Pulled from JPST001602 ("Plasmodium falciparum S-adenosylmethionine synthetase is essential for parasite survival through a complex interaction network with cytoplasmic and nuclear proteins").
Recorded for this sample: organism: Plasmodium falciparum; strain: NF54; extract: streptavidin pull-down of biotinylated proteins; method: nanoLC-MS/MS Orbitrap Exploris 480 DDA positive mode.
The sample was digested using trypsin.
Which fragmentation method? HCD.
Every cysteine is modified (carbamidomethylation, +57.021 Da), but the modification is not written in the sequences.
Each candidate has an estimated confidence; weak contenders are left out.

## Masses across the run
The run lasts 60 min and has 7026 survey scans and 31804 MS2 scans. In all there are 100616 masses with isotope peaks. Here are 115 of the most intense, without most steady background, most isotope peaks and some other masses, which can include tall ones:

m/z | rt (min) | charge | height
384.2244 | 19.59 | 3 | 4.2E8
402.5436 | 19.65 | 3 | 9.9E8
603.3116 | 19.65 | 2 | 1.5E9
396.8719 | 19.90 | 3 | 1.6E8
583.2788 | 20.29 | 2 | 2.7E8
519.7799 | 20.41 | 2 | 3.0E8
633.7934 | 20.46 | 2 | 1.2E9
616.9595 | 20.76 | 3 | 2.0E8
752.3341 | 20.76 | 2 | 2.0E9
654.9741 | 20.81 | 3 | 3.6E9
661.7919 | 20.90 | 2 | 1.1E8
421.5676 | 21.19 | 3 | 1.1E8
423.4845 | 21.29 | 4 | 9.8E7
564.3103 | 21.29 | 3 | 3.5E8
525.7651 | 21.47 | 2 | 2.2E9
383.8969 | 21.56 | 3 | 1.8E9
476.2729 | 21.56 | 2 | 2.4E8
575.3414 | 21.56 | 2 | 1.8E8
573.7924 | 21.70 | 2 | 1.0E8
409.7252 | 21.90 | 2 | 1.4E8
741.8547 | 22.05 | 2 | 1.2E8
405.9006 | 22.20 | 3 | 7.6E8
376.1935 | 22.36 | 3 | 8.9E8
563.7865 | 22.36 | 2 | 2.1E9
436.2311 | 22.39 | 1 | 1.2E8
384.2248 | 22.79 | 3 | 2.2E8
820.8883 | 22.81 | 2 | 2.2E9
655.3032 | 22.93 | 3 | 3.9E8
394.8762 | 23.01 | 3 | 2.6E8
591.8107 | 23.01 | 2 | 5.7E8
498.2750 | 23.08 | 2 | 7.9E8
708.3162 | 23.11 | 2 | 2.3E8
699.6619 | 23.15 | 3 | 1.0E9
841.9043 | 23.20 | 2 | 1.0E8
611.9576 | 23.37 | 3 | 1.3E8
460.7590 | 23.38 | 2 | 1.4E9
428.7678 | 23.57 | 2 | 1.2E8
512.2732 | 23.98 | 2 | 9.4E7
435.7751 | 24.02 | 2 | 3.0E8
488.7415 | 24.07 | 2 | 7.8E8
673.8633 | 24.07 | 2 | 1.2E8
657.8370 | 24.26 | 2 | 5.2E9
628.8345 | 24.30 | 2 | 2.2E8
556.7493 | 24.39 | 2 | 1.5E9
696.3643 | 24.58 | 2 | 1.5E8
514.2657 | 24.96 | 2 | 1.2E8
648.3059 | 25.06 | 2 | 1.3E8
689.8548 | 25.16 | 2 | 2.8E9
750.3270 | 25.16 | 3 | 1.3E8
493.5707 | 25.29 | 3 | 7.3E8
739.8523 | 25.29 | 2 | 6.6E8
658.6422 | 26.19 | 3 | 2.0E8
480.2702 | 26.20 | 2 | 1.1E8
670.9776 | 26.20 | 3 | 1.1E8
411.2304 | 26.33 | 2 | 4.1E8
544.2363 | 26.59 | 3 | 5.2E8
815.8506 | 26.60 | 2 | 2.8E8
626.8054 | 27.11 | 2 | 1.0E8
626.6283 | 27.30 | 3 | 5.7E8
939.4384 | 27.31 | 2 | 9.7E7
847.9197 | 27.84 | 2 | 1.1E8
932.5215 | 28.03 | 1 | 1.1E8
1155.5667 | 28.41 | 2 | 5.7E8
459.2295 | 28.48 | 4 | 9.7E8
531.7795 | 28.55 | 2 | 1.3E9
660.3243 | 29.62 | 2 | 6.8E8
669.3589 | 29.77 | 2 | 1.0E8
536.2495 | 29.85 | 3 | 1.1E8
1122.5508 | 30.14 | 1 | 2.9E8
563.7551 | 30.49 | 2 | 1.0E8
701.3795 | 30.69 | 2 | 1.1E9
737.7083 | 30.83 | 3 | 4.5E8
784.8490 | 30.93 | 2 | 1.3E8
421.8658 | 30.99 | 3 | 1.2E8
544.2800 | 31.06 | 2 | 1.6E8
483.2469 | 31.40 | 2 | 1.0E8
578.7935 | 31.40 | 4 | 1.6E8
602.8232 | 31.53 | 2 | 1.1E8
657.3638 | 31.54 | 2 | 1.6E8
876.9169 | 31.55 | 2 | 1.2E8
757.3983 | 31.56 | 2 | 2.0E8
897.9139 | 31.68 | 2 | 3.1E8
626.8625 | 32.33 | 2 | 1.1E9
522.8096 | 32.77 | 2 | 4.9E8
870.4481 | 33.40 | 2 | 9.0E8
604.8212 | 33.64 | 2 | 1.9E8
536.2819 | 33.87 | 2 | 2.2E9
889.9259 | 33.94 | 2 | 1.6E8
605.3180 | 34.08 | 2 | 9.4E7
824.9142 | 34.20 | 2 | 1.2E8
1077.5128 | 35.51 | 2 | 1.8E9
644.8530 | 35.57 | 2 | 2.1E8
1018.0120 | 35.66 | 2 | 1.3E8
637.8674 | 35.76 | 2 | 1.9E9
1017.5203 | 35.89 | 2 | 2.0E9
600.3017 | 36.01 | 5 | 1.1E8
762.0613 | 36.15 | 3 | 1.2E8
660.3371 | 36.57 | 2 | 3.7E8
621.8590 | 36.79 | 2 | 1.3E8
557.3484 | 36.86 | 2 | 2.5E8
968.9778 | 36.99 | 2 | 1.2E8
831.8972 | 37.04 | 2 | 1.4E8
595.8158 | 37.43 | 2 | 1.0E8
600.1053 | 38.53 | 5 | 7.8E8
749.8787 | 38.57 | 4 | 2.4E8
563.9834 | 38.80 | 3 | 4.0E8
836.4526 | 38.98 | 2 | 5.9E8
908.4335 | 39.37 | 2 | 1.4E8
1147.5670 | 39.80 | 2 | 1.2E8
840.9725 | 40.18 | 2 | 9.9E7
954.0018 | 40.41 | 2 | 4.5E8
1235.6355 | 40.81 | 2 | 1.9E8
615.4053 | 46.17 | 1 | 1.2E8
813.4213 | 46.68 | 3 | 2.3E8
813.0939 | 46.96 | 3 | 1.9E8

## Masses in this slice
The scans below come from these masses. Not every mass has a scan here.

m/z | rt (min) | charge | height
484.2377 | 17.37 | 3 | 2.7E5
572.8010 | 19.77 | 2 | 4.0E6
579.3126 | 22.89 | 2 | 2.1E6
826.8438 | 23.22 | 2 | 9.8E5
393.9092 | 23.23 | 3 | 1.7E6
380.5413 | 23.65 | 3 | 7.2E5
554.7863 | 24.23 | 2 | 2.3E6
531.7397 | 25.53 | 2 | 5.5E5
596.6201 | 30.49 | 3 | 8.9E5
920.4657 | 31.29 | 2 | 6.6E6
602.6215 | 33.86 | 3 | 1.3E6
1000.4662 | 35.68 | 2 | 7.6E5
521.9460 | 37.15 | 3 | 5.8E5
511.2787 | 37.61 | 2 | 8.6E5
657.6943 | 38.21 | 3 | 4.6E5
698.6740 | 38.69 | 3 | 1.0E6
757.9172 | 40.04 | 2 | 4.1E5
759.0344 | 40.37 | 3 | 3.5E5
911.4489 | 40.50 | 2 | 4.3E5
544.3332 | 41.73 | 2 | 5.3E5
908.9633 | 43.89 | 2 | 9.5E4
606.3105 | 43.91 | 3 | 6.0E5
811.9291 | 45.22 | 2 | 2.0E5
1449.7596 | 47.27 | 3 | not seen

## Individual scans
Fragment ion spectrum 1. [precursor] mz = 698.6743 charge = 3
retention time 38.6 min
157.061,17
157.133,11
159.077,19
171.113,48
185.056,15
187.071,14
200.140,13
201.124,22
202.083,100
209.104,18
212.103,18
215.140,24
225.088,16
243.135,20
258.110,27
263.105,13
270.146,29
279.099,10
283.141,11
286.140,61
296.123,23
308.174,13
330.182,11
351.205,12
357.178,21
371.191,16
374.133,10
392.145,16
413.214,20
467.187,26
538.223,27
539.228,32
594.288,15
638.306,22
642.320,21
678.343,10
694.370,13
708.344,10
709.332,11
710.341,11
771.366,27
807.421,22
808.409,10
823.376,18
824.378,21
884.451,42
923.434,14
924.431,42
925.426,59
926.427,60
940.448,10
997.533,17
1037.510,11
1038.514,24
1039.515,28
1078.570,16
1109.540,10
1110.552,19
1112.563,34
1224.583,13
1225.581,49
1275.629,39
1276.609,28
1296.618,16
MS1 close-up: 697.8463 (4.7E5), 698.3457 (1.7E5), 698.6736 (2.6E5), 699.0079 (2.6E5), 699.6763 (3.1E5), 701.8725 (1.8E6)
Rank 1: SNIEFDIYDIIETQHEK
Match confidence: very high
Peak labels:
185.056  b2-17
202.083  b2
357.178  int. NIE
374.133  int. EFD-18
392.145  int. EFD
413.214  y3
638.306  y10(2+)
642.320  y5
771.366  y6
884.451  y7
997.533  y8
1112.563  y9
1275.629  y10

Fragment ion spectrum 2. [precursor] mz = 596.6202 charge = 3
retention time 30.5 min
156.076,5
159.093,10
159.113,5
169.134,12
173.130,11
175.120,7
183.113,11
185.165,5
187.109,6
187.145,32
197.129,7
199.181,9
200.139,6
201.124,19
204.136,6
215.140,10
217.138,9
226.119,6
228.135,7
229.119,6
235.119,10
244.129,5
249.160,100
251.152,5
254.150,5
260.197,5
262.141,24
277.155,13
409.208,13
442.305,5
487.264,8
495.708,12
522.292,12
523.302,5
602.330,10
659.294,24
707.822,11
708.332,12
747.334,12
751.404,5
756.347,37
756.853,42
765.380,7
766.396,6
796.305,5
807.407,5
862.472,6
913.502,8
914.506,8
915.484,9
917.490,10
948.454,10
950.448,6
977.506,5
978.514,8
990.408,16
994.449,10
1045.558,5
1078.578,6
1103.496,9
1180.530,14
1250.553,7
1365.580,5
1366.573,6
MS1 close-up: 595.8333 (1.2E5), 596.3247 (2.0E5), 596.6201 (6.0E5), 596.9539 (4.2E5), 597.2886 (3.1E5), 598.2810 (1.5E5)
Rank 1: YLPPHWNDQDLFDK
Match confidence: very high
Peak labels:
159.093  imm(W)
244.129  y2-18
249.160  a2
262.141  y2
277.155  b2
409.208  y3
522.292  y4
659.294  y10(2+)
707.822  y11(2+)
747.334  y12-18(2+)
756.347  y12(2+)
756.853  y12(2+)+i
765.380  y6
994.449  y8
1180.530  y9

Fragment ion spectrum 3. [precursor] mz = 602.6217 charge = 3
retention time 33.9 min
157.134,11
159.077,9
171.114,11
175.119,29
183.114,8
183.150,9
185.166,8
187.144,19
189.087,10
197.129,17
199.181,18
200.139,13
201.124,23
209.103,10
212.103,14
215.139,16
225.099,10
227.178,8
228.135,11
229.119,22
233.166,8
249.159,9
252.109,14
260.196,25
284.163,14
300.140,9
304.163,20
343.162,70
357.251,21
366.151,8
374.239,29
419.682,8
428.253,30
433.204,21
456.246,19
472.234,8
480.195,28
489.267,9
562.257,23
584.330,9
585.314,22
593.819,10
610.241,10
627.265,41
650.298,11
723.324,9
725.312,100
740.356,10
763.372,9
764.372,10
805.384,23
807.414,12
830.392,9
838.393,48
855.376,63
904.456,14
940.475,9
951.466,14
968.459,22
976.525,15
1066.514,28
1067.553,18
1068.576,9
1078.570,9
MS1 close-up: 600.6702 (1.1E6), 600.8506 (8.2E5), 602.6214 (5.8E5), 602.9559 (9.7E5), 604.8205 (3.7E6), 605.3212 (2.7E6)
Rank 1: NHNNFIDILYEEER
Match confidence: very high
Peak labels:
175.119  y1
199.181  int. IL-28
201.124  int. ID-28
227.178  int. IL
229.119  int. ID
252.109  b2
304.163  y2
366.151  b3
419.682  b7-17(2+)
433.204  y3
480.195  b4
562.257  y4
610.241  b5-17
627.265  b5
723.324  b6-17
725.312  y5
740.356  b6
838.393  y6
855.376  b7
951.466  y7
968.459  b8
1066.514  y8

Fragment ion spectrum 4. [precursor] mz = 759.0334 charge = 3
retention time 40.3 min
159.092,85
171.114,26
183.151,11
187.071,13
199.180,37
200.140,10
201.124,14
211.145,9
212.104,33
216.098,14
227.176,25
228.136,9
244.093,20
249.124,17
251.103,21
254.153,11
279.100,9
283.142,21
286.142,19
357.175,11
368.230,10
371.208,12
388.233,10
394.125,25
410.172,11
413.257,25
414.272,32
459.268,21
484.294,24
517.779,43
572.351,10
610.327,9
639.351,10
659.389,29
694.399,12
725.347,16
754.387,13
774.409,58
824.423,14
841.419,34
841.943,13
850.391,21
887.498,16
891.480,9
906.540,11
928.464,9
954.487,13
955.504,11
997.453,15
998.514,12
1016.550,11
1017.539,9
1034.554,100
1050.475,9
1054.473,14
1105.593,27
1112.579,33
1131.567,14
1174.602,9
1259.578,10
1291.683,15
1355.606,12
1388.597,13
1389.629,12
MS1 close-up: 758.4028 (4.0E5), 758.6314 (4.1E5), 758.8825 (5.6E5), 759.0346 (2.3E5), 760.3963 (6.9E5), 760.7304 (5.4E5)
Rank 1: ENHPCVIFFDEIDSIAVNR
Match confidence: very high
Peak labels:
216.098  a2
244.093  b2
371.208  y3-17
388.233  y3
410.172  int. FFD
459.268  y4
572.351  y5
659.389  y6
774.409  y7
850.391  b7
887.498  y8
997.453  b8
998.514  y9-18
1016.550  y9
1131.567  y10
1388.597  b11
Likely interfering peptide: LLWAPIVDSVYNK (2+, m/z 759.42): b2 227.176, b3 413.257, b4 484.294, y6 725.347, y9 1034.554, y10 1105.593

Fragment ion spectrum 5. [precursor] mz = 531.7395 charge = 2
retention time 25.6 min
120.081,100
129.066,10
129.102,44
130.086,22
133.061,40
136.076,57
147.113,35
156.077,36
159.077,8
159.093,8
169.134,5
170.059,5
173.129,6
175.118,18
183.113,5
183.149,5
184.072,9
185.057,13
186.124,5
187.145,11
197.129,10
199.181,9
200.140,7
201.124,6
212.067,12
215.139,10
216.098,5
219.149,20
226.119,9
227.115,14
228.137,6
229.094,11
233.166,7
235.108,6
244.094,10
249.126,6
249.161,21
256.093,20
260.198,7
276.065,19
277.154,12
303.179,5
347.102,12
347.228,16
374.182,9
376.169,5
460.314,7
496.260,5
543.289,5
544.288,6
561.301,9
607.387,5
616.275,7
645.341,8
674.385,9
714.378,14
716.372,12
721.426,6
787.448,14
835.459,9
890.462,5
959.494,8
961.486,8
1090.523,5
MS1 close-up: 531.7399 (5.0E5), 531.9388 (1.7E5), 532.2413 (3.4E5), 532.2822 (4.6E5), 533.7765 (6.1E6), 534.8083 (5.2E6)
Rank 1: DCAATGLFAH
Match confidence: very high
Peak labels:
120.081  imm(F)
156.077  y1
227.115  y2
276.065  b2
347.102  b3
374.182  y3
544.288  y5
645.341  y6
716.372  y7

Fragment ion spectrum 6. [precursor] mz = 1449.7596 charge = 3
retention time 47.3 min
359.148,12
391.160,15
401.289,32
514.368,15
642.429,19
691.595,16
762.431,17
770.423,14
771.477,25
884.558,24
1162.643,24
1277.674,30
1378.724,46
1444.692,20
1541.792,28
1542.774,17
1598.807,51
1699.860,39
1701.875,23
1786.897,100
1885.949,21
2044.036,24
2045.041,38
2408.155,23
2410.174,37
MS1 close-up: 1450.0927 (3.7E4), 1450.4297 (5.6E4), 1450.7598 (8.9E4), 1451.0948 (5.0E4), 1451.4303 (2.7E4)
Rank 1: VLVQASYSIGIANPISLNVNSYGTVSTGYTDYDLEQIILR
Match confidence: high
Peak labels:
401.289  y3
514.368  y4
642.429  y5
771.477  y6
884.558  y7
1162.643  y9
1277.674  y10
1378.724  y11
1541.792  y12
1598.807  y13
1699.860  y14
1786.897  y15
1885.949  y16
2044.036  y18
2045.041  y18+i
2408.155  y21

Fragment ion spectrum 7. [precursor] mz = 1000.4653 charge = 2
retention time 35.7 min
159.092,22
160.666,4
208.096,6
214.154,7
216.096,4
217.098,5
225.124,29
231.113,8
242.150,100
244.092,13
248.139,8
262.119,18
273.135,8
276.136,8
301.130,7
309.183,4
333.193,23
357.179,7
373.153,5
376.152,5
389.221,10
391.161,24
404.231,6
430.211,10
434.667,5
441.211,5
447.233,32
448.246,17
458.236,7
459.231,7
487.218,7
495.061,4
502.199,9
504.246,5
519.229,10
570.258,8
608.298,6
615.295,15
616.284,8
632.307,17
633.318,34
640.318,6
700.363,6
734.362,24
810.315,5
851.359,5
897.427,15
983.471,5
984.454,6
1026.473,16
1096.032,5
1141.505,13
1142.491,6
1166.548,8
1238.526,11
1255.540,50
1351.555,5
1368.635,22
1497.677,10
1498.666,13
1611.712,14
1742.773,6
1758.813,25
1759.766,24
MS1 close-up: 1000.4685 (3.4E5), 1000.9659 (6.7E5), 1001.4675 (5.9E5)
Rank 1: IQFNEINDEYTWNWK
Match confidence: very high
Peak labels:
159.092  imm(W)
214.154  a2
225.124  b2-17
242.150  b2
244.092  int. NE
248.139  int. QF-28
262.119  int. FN
273.135  int. WN-28
276.136  int. QF
301.130  int. WN
333.193  y2
357.179  int. NEI
373.153  int. FNE-18
389.221  b3
391.161  int. FNE
430.211  y3-17
447.233  y3
504.246  int. FNEI
616.284  y4-17
632.307  b5
633.318  y4
734.362  y5
897.427  y6
1026.473  y7
1141.505  y8
1238.526  y9-17
1255.540  y9
1368.635  y10
1497.677  y11
1611.712  y12

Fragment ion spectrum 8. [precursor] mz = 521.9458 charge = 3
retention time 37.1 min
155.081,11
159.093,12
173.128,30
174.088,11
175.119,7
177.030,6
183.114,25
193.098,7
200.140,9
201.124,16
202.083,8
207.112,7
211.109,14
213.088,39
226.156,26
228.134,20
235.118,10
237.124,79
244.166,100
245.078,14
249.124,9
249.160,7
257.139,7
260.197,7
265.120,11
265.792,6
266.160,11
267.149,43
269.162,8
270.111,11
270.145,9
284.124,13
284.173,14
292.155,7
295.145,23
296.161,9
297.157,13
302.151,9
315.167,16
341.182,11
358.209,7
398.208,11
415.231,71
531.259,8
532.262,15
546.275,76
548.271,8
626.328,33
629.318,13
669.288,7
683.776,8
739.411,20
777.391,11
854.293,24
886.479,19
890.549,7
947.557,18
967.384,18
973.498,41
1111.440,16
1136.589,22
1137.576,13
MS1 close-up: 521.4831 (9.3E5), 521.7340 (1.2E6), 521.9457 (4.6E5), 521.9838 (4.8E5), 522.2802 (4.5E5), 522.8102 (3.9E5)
Rank 1: LNSLYSFLDNLHK
Match confidence: very high
Peak labels:
200.140  a2
211.109  b2-17
228.134  b2
266.160  y2-18
267.149  y2-17
284.173  y2
297.157  b3-18
315.167  b3
626.328  y5
739.411  y6
886.479  y7
1136.589  y9

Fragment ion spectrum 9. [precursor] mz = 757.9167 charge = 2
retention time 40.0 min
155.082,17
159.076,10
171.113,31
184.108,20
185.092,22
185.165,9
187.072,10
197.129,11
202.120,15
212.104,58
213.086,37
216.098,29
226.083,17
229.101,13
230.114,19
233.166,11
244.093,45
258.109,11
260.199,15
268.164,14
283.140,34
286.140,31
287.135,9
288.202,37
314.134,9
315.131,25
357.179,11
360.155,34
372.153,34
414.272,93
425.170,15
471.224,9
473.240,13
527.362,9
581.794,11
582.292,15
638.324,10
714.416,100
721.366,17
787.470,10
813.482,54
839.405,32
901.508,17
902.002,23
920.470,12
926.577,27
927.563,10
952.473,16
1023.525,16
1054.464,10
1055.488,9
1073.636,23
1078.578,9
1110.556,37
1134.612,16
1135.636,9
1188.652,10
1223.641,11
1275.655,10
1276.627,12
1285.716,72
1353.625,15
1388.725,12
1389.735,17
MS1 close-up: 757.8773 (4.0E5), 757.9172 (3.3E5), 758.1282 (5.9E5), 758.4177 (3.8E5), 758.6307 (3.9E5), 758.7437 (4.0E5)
Rank 1: QTPDFIVPLTDLR
Match confidence: very high
Peak labels:
202.120  a2
212.104  b2-18
213.086  b2-17
230.114  b2
288.202  y2
314.134  int. TPD
360.155  int. PDF
425.170  b4-17
473.240  int. PDFI
714.416  y6
813.482  y7
926.577  y8
1073.636  y9
1188.652  y10
1285.716  y11

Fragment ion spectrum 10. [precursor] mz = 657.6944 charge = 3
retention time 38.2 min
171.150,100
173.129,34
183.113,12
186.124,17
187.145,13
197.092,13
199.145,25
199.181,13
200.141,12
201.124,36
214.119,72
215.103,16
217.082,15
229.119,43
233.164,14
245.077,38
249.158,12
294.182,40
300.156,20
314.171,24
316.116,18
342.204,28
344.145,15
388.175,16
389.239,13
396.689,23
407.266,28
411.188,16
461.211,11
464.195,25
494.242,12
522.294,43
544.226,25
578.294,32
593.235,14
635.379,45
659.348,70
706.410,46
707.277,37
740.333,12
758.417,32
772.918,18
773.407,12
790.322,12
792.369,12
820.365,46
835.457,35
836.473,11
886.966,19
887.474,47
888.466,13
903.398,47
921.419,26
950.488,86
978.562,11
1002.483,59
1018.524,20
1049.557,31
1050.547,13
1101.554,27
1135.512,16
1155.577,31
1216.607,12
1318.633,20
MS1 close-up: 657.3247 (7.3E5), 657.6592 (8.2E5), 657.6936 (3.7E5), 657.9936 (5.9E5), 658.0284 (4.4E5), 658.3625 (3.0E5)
Rank 1: VVDLLIYHMDNVGIIEK
Match confidence: very high
Peak labels:
171.150  a2
199.145  b2
314.171  b3
389.239  y3
578.294  y10(2+)
772.918  y13(2+)
886.966  y15(2+)
887.474  y8
1018.524  y9
1155.577  y10
1318.633  y11

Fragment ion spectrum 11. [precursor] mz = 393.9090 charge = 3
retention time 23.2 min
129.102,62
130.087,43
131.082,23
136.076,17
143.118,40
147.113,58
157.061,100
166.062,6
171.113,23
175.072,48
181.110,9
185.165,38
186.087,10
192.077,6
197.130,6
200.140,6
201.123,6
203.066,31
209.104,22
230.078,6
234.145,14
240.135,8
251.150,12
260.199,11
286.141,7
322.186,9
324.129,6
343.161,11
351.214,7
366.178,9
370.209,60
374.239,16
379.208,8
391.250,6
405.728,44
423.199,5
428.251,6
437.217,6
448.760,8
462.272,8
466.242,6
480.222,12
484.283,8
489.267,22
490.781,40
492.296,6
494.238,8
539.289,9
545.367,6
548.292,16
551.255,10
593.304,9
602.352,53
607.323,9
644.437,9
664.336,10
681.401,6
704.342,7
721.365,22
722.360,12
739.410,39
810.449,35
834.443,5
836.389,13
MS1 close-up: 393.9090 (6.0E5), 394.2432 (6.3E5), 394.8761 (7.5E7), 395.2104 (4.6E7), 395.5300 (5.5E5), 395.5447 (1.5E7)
Rank 1: LVADHVVVISK
Match confidence: very high
Peak labels:
129.102  y1-18
130.087  y1-17
147.113  y1
185.165  a2
234.145  y2
391.250  y7(2+)
448.760  y8(2+)
484.283  y9(2+)
545.367  y5
644.437  y6

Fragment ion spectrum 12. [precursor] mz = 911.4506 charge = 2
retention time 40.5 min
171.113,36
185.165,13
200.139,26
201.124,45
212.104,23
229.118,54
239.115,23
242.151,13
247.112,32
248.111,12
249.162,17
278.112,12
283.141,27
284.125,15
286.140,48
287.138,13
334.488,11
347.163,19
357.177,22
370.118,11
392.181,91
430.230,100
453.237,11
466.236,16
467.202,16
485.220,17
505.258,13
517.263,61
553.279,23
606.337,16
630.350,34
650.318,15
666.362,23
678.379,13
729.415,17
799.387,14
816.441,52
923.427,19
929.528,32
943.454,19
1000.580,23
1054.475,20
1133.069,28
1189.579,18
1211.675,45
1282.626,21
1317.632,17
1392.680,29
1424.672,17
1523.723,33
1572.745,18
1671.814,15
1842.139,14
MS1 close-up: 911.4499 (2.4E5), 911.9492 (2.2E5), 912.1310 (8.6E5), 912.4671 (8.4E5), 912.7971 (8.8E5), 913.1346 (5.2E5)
Rank 1: DLYIQNYLSNIHTPM
Match confidence: very high
Peak labels:
201.124  a2
229.118  b2
247.112  y2
392.181  b3
467.202  y4-18
485.220  y4
505.258  b4
650.318  y11-18(2+)
799.387  y7
1189.579  y10
1317.632  y11

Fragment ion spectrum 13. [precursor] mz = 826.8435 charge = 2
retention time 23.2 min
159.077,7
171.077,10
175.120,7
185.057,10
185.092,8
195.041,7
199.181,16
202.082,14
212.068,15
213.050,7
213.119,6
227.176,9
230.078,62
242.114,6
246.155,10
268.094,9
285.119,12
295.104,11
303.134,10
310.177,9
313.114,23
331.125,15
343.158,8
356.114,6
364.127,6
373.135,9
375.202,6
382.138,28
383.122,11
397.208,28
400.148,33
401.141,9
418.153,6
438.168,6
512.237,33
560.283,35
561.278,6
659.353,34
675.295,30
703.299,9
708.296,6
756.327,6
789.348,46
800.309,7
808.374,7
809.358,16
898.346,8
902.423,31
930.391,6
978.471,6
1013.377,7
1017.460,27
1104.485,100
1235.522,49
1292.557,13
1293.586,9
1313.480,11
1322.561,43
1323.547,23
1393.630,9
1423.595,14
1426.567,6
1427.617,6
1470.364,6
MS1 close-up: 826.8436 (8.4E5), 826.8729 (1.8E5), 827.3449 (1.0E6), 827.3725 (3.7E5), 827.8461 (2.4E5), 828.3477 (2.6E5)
Rank 1: DNTSMSDINYDSYK
Match confidence: very high
Peak labels:
202.082  a2
212.068  b2-18
213.050  b2-17
230.078  b2
303.134  a3
310.177  y2
313.114  b3-18
331.125  b3
397.208  y3
400.148  b4-18
418.153  b4
512.237  y4
675.295  y5
703.299  y12-18(2+)
789.348  y6
902.423  y7
1017.460  y8
1104.485  y9
1235.522  y10
1322.561  y11
1423.595  y12

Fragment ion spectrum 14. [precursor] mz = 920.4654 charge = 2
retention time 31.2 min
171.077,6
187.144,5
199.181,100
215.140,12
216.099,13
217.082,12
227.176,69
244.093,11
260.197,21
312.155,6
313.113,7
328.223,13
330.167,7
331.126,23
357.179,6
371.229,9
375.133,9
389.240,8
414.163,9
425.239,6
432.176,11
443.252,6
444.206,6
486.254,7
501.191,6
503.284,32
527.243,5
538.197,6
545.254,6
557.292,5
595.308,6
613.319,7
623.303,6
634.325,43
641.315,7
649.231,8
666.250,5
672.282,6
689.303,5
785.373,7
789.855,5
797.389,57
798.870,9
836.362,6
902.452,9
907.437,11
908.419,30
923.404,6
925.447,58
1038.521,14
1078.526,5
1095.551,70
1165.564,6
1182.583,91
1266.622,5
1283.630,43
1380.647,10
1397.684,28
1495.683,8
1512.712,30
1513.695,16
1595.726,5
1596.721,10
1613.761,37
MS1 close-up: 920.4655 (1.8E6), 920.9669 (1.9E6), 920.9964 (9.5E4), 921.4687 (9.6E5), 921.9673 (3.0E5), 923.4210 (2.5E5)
Rank 1: LLTDNTSGIQYMNEIK
Match confidence: very high
Peak labels:
187.144  int. LT-28
199.181  a2
215.140  int. LT
216.099  int. NT
217.082  int. TD
227.176  b2
244.093  int. NE
260.197  y2
312.155  int. LTD-18
313.113  int. TDN-18
328.223  b3
330.167  int. LTD
331.126  int. TDN
357.179  int. NEI
371.229  y3-18
375.133  int. MNE
389.240  y3
425.239  b4-18
432.176  int. TDNT
443.252  b4
444.206  int. LTDN
486.254  y4-17
503.284  y4
538.197  int. YMNE
557.292  b5
634.325  y5
641.315  b6-17
785.373  b8-17
797.389  y6
798.870  y14-17(2+)
907.437  y7-18
908.419  y7-17
925.447  y7
1038.521  y8
1078.526  y9-17
1095.551  y9
1165.564  y10-17
1182.583  y10
1283.630  y11
1380.647  y12-17
1397.684  y12
1495.683  y13-17
1512.712  y13
1595.726  y14-18
1596.721  y14-17
1613.761  y14

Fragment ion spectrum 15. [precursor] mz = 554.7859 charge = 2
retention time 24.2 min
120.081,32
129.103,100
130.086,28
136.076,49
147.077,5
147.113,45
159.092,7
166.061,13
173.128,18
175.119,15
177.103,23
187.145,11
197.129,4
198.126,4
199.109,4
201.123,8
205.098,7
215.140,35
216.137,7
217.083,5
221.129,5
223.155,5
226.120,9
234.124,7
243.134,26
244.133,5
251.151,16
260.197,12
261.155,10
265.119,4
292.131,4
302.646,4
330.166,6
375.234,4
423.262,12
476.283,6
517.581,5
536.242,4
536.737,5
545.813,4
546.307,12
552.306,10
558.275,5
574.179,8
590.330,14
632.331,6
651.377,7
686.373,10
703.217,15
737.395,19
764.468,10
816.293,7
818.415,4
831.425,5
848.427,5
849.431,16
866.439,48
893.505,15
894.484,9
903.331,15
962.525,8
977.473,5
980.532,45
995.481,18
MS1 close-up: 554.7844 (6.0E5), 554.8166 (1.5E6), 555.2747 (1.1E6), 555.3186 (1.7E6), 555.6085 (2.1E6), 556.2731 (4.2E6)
Rank 1: LEEFNTSIR
Match confidence: very high
Peak labels:
120.081  imm(F)
175.119  y1
215.140  a2
243.134  b2
375.234  y3
476.283  y4
590.330  y5
737.395  y6
848.427  y7-18
866.439  y7
977.473  y8-18
995.481  y8

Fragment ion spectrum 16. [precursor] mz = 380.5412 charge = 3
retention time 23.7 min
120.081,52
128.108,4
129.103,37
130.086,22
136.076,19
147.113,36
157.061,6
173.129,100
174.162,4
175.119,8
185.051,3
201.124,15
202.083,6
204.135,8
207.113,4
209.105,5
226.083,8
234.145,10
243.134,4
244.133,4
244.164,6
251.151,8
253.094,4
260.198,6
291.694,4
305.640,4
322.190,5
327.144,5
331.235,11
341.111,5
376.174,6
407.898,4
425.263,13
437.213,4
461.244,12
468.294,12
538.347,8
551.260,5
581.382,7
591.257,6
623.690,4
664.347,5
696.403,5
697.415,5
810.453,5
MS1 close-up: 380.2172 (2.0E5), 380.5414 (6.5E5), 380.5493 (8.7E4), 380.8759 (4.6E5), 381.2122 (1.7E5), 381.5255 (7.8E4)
Rank 1: SLENDLHALK
Match confidence: very high
Peak labels:
129.103  y1-18
130.086  y1-17
147.113  y1
173.129  a2
201.124  b2
209.105  int. HA
243.134  int. LE
251.151  int. LH
260.198  y2
322.190  int. LHA
331.235  y3
437.213  int. DLHA
461.244  y8-18(2+)
468.294  y4
581.382  y5
696.403  y6
810.453  y7

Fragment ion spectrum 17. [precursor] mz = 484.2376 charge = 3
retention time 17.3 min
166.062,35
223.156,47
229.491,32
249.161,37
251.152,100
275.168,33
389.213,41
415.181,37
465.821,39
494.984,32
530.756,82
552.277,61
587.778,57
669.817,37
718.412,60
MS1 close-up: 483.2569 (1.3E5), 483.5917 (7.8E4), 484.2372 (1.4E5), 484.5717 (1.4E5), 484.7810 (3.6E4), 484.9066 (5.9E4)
Rank 1: IYNHEELYNQK
Match confidence: very high
Peak labels:
249.161  a2
275.168  y2
389.213  y3
530.756  y8(2+)
552.277  y4
587.778  y9(2+)

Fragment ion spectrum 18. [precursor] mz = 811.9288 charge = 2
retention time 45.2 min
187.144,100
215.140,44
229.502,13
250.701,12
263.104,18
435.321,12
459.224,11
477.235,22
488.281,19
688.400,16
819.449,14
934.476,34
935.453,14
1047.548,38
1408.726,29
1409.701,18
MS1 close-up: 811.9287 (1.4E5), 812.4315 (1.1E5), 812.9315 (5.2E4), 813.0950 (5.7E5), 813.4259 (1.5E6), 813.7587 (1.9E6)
Rank 1: TIFDVLDMSINNIK
Match confidence: very high
Peak labels:
187.144  a2
215.140  b2
263.104  int. FD
459.224  b4-18
477.235  b4
488.281  y4
688.400  y6
819.449  y7
934.476  y8
935.453  b8
1047.548  y9
1408.726  y12

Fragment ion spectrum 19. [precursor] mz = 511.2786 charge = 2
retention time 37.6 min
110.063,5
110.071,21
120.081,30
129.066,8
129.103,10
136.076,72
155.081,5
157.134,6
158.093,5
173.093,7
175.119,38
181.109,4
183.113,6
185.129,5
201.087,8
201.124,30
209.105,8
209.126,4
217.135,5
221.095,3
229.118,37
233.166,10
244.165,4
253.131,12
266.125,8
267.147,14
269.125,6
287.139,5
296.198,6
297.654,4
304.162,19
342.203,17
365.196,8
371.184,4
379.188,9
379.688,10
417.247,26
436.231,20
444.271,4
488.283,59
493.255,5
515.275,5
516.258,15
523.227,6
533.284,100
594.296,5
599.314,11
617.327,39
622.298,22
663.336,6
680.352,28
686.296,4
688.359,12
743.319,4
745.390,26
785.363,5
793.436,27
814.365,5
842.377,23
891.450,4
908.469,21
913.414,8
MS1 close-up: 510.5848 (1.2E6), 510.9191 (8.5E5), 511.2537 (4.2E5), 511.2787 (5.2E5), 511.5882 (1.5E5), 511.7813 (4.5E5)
Rank 1: LDLFPFNR
Match confidence: very high
Peak labels:
120.081  imm(F)
158.093  y1-17
175.119  y1
201.124  a2
229.118  b2
267.147  y4(2+)
342.203  b3
436.231  y3
515.275  y4-18
516.258  y4-17
533.284  y4
680.352  y5
793.436  y6
908.469  y7

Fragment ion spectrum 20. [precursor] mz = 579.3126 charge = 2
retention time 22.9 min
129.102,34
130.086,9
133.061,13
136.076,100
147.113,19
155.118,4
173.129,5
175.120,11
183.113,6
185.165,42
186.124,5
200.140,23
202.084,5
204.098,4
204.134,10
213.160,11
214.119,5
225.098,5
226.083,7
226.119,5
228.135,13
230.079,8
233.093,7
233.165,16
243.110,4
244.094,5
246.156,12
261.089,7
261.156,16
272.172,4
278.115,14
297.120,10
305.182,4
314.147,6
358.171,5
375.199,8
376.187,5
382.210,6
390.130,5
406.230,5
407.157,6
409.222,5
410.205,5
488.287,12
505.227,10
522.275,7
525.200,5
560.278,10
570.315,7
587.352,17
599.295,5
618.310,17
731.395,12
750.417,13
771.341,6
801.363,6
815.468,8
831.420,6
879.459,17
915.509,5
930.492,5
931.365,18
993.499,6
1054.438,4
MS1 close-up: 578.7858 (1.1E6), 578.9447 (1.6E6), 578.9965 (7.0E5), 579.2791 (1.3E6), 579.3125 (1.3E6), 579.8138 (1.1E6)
Rank 1: QNALIIEDNK
Match confidence: very high
Peak labels:
129.102  y1-18
130.086  y1-17
147.113  y1
225.098  b2-18
226.083  b2-17
243.110  b2
261.156  y2
297.120  b3-17
314.147  b3
358.171  y3-18
376.187  y3
409.222  b4-18
410.205  b4-17
505.227  y4
618.310  y5
731.395  y6
879.459  b8-18
915.509  y8
993.499  b9-18

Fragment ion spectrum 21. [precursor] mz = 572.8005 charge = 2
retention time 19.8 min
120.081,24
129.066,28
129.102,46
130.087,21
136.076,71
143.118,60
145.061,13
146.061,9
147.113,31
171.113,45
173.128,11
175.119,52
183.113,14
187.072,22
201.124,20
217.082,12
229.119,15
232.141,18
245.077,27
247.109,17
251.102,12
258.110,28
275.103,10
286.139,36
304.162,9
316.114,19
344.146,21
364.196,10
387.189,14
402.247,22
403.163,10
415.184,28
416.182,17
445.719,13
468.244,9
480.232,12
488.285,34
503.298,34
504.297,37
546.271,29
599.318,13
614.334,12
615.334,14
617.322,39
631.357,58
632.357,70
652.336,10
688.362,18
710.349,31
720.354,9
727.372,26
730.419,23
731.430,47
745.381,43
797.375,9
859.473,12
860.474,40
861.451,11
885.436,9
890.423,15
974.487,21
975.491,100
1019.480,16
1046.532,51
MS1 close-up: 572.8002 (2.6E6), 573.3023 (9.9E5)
Rank 1: VADEVQTGLGR
Match confidence: very high
Peak labels:
143.118  a2
171.113  b2
175.119  y1
232.141  y2
286.139  b3
316.114  int. ADE
344.146  int. DEV
387.189  a4
402.247  y4
415.184  b4
503.298  y5
614.334  y6-17
631.357  y6
730.419  y7
859.473  y8
974.487  y9

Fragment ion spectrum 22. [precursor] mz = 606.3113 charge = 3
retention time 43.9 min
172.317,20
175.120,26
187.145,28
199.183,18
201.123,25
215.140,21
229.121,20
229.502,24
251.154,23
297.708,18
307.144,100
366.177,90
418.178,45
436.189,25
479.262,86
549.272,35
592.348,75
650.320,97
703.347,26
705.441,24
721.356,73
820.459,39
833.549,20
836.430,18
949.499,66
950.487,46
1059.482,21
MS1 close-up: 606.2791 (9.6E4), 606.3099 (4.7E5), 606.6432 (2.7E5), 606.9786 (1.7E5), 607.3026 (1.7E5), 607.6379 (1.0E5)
Rank 1: DLHIILDEFATLECK
Match confidence: very high
Peak labels:
187.145  int. TL-28
201.123  a2
215.140  int. TL
229.121  b2
307.144  y2
366.177  b3
418.178  y3-18
436.189  y3
479.262  b4
549.272  y4
592.348  b5
650.320  y5
703.347  y6-18
705.441  b6
721.356  y6
820.459  b7
949.499  b8

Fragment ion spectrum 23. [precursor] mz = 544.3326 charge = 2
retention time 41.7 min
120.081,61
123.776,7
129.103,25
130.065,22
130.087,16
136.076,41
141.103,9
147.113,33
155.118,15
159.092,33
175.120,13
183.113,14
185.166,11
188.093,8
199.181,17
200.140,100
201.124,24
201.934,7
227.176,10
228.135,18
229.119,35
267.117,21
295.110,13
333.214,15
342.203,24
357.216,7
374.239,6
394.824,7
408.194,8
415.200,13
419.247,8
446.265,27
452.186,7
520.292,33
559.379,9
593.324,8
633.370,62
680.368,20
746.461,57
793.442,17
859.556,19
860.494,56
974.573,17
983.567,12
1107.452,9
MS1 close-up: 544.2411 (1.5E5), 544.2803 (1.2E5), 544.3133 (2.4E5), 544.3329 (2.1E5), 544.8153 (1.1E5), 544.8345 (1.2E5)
Rank 1: LDILLTMIR
Match confidence: very high
Peak labels:
175.120  y1
201.124  a2
229.119  b2
342.203  b3
419.247  y3
520.292  y4
746.461  y6
974.573  y8

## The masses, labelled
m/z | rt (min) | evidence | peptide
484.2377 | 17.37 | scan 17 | IYNHEELYNQK
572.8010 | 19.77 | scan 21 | VADEVQTGLGR
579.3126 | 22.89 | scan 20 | QNALIIEDNK
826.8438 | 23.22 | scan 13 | DNTSMSDINYDSYK
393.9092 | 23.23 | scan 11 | LVADHVVVISK
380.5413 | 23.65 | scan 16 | SLENDLHALK
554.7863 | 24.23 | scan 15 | LEEFNTSIR
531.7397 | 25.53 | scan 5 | DCAATGLFAH
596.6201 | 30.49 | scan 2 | YLPPHWNDQDLFDK
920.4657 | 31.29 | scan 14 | LLTDNTSGIQYMNEIK
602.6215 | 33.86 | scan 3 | NHNNFIDILYEEER
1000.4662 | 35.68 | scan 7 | IQFNEINDEYTWNWK
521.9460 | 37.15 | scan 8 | LNSLYSFLDNLHK
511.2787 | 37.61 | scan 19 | LDLFPFNR
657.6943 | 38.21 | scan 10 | VVDLLIYHMDNVGIIEK
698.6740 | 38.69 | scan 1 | SNIEFDIYDIIETQHEK
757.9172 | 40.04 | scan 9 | QTPDFIVPLTDLR
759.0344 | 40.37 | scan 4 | ENHPCVIFFDEIDSIAVNR
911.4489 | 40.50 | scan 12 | DLYIQNYLSNIHTPM
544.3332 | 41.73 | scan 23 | LDILLTMIR
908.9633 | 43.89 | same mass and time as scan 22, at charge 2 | DLHIILDEFATLECK
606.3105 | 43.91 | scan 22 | DLHIILDEFATLECK
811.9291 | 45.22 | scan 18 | TIFDVLDMSINNIK
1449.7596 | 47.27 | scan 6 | VLVQASYSIGIANPISLNVNSYGTVSTGYTDYDLEQIILR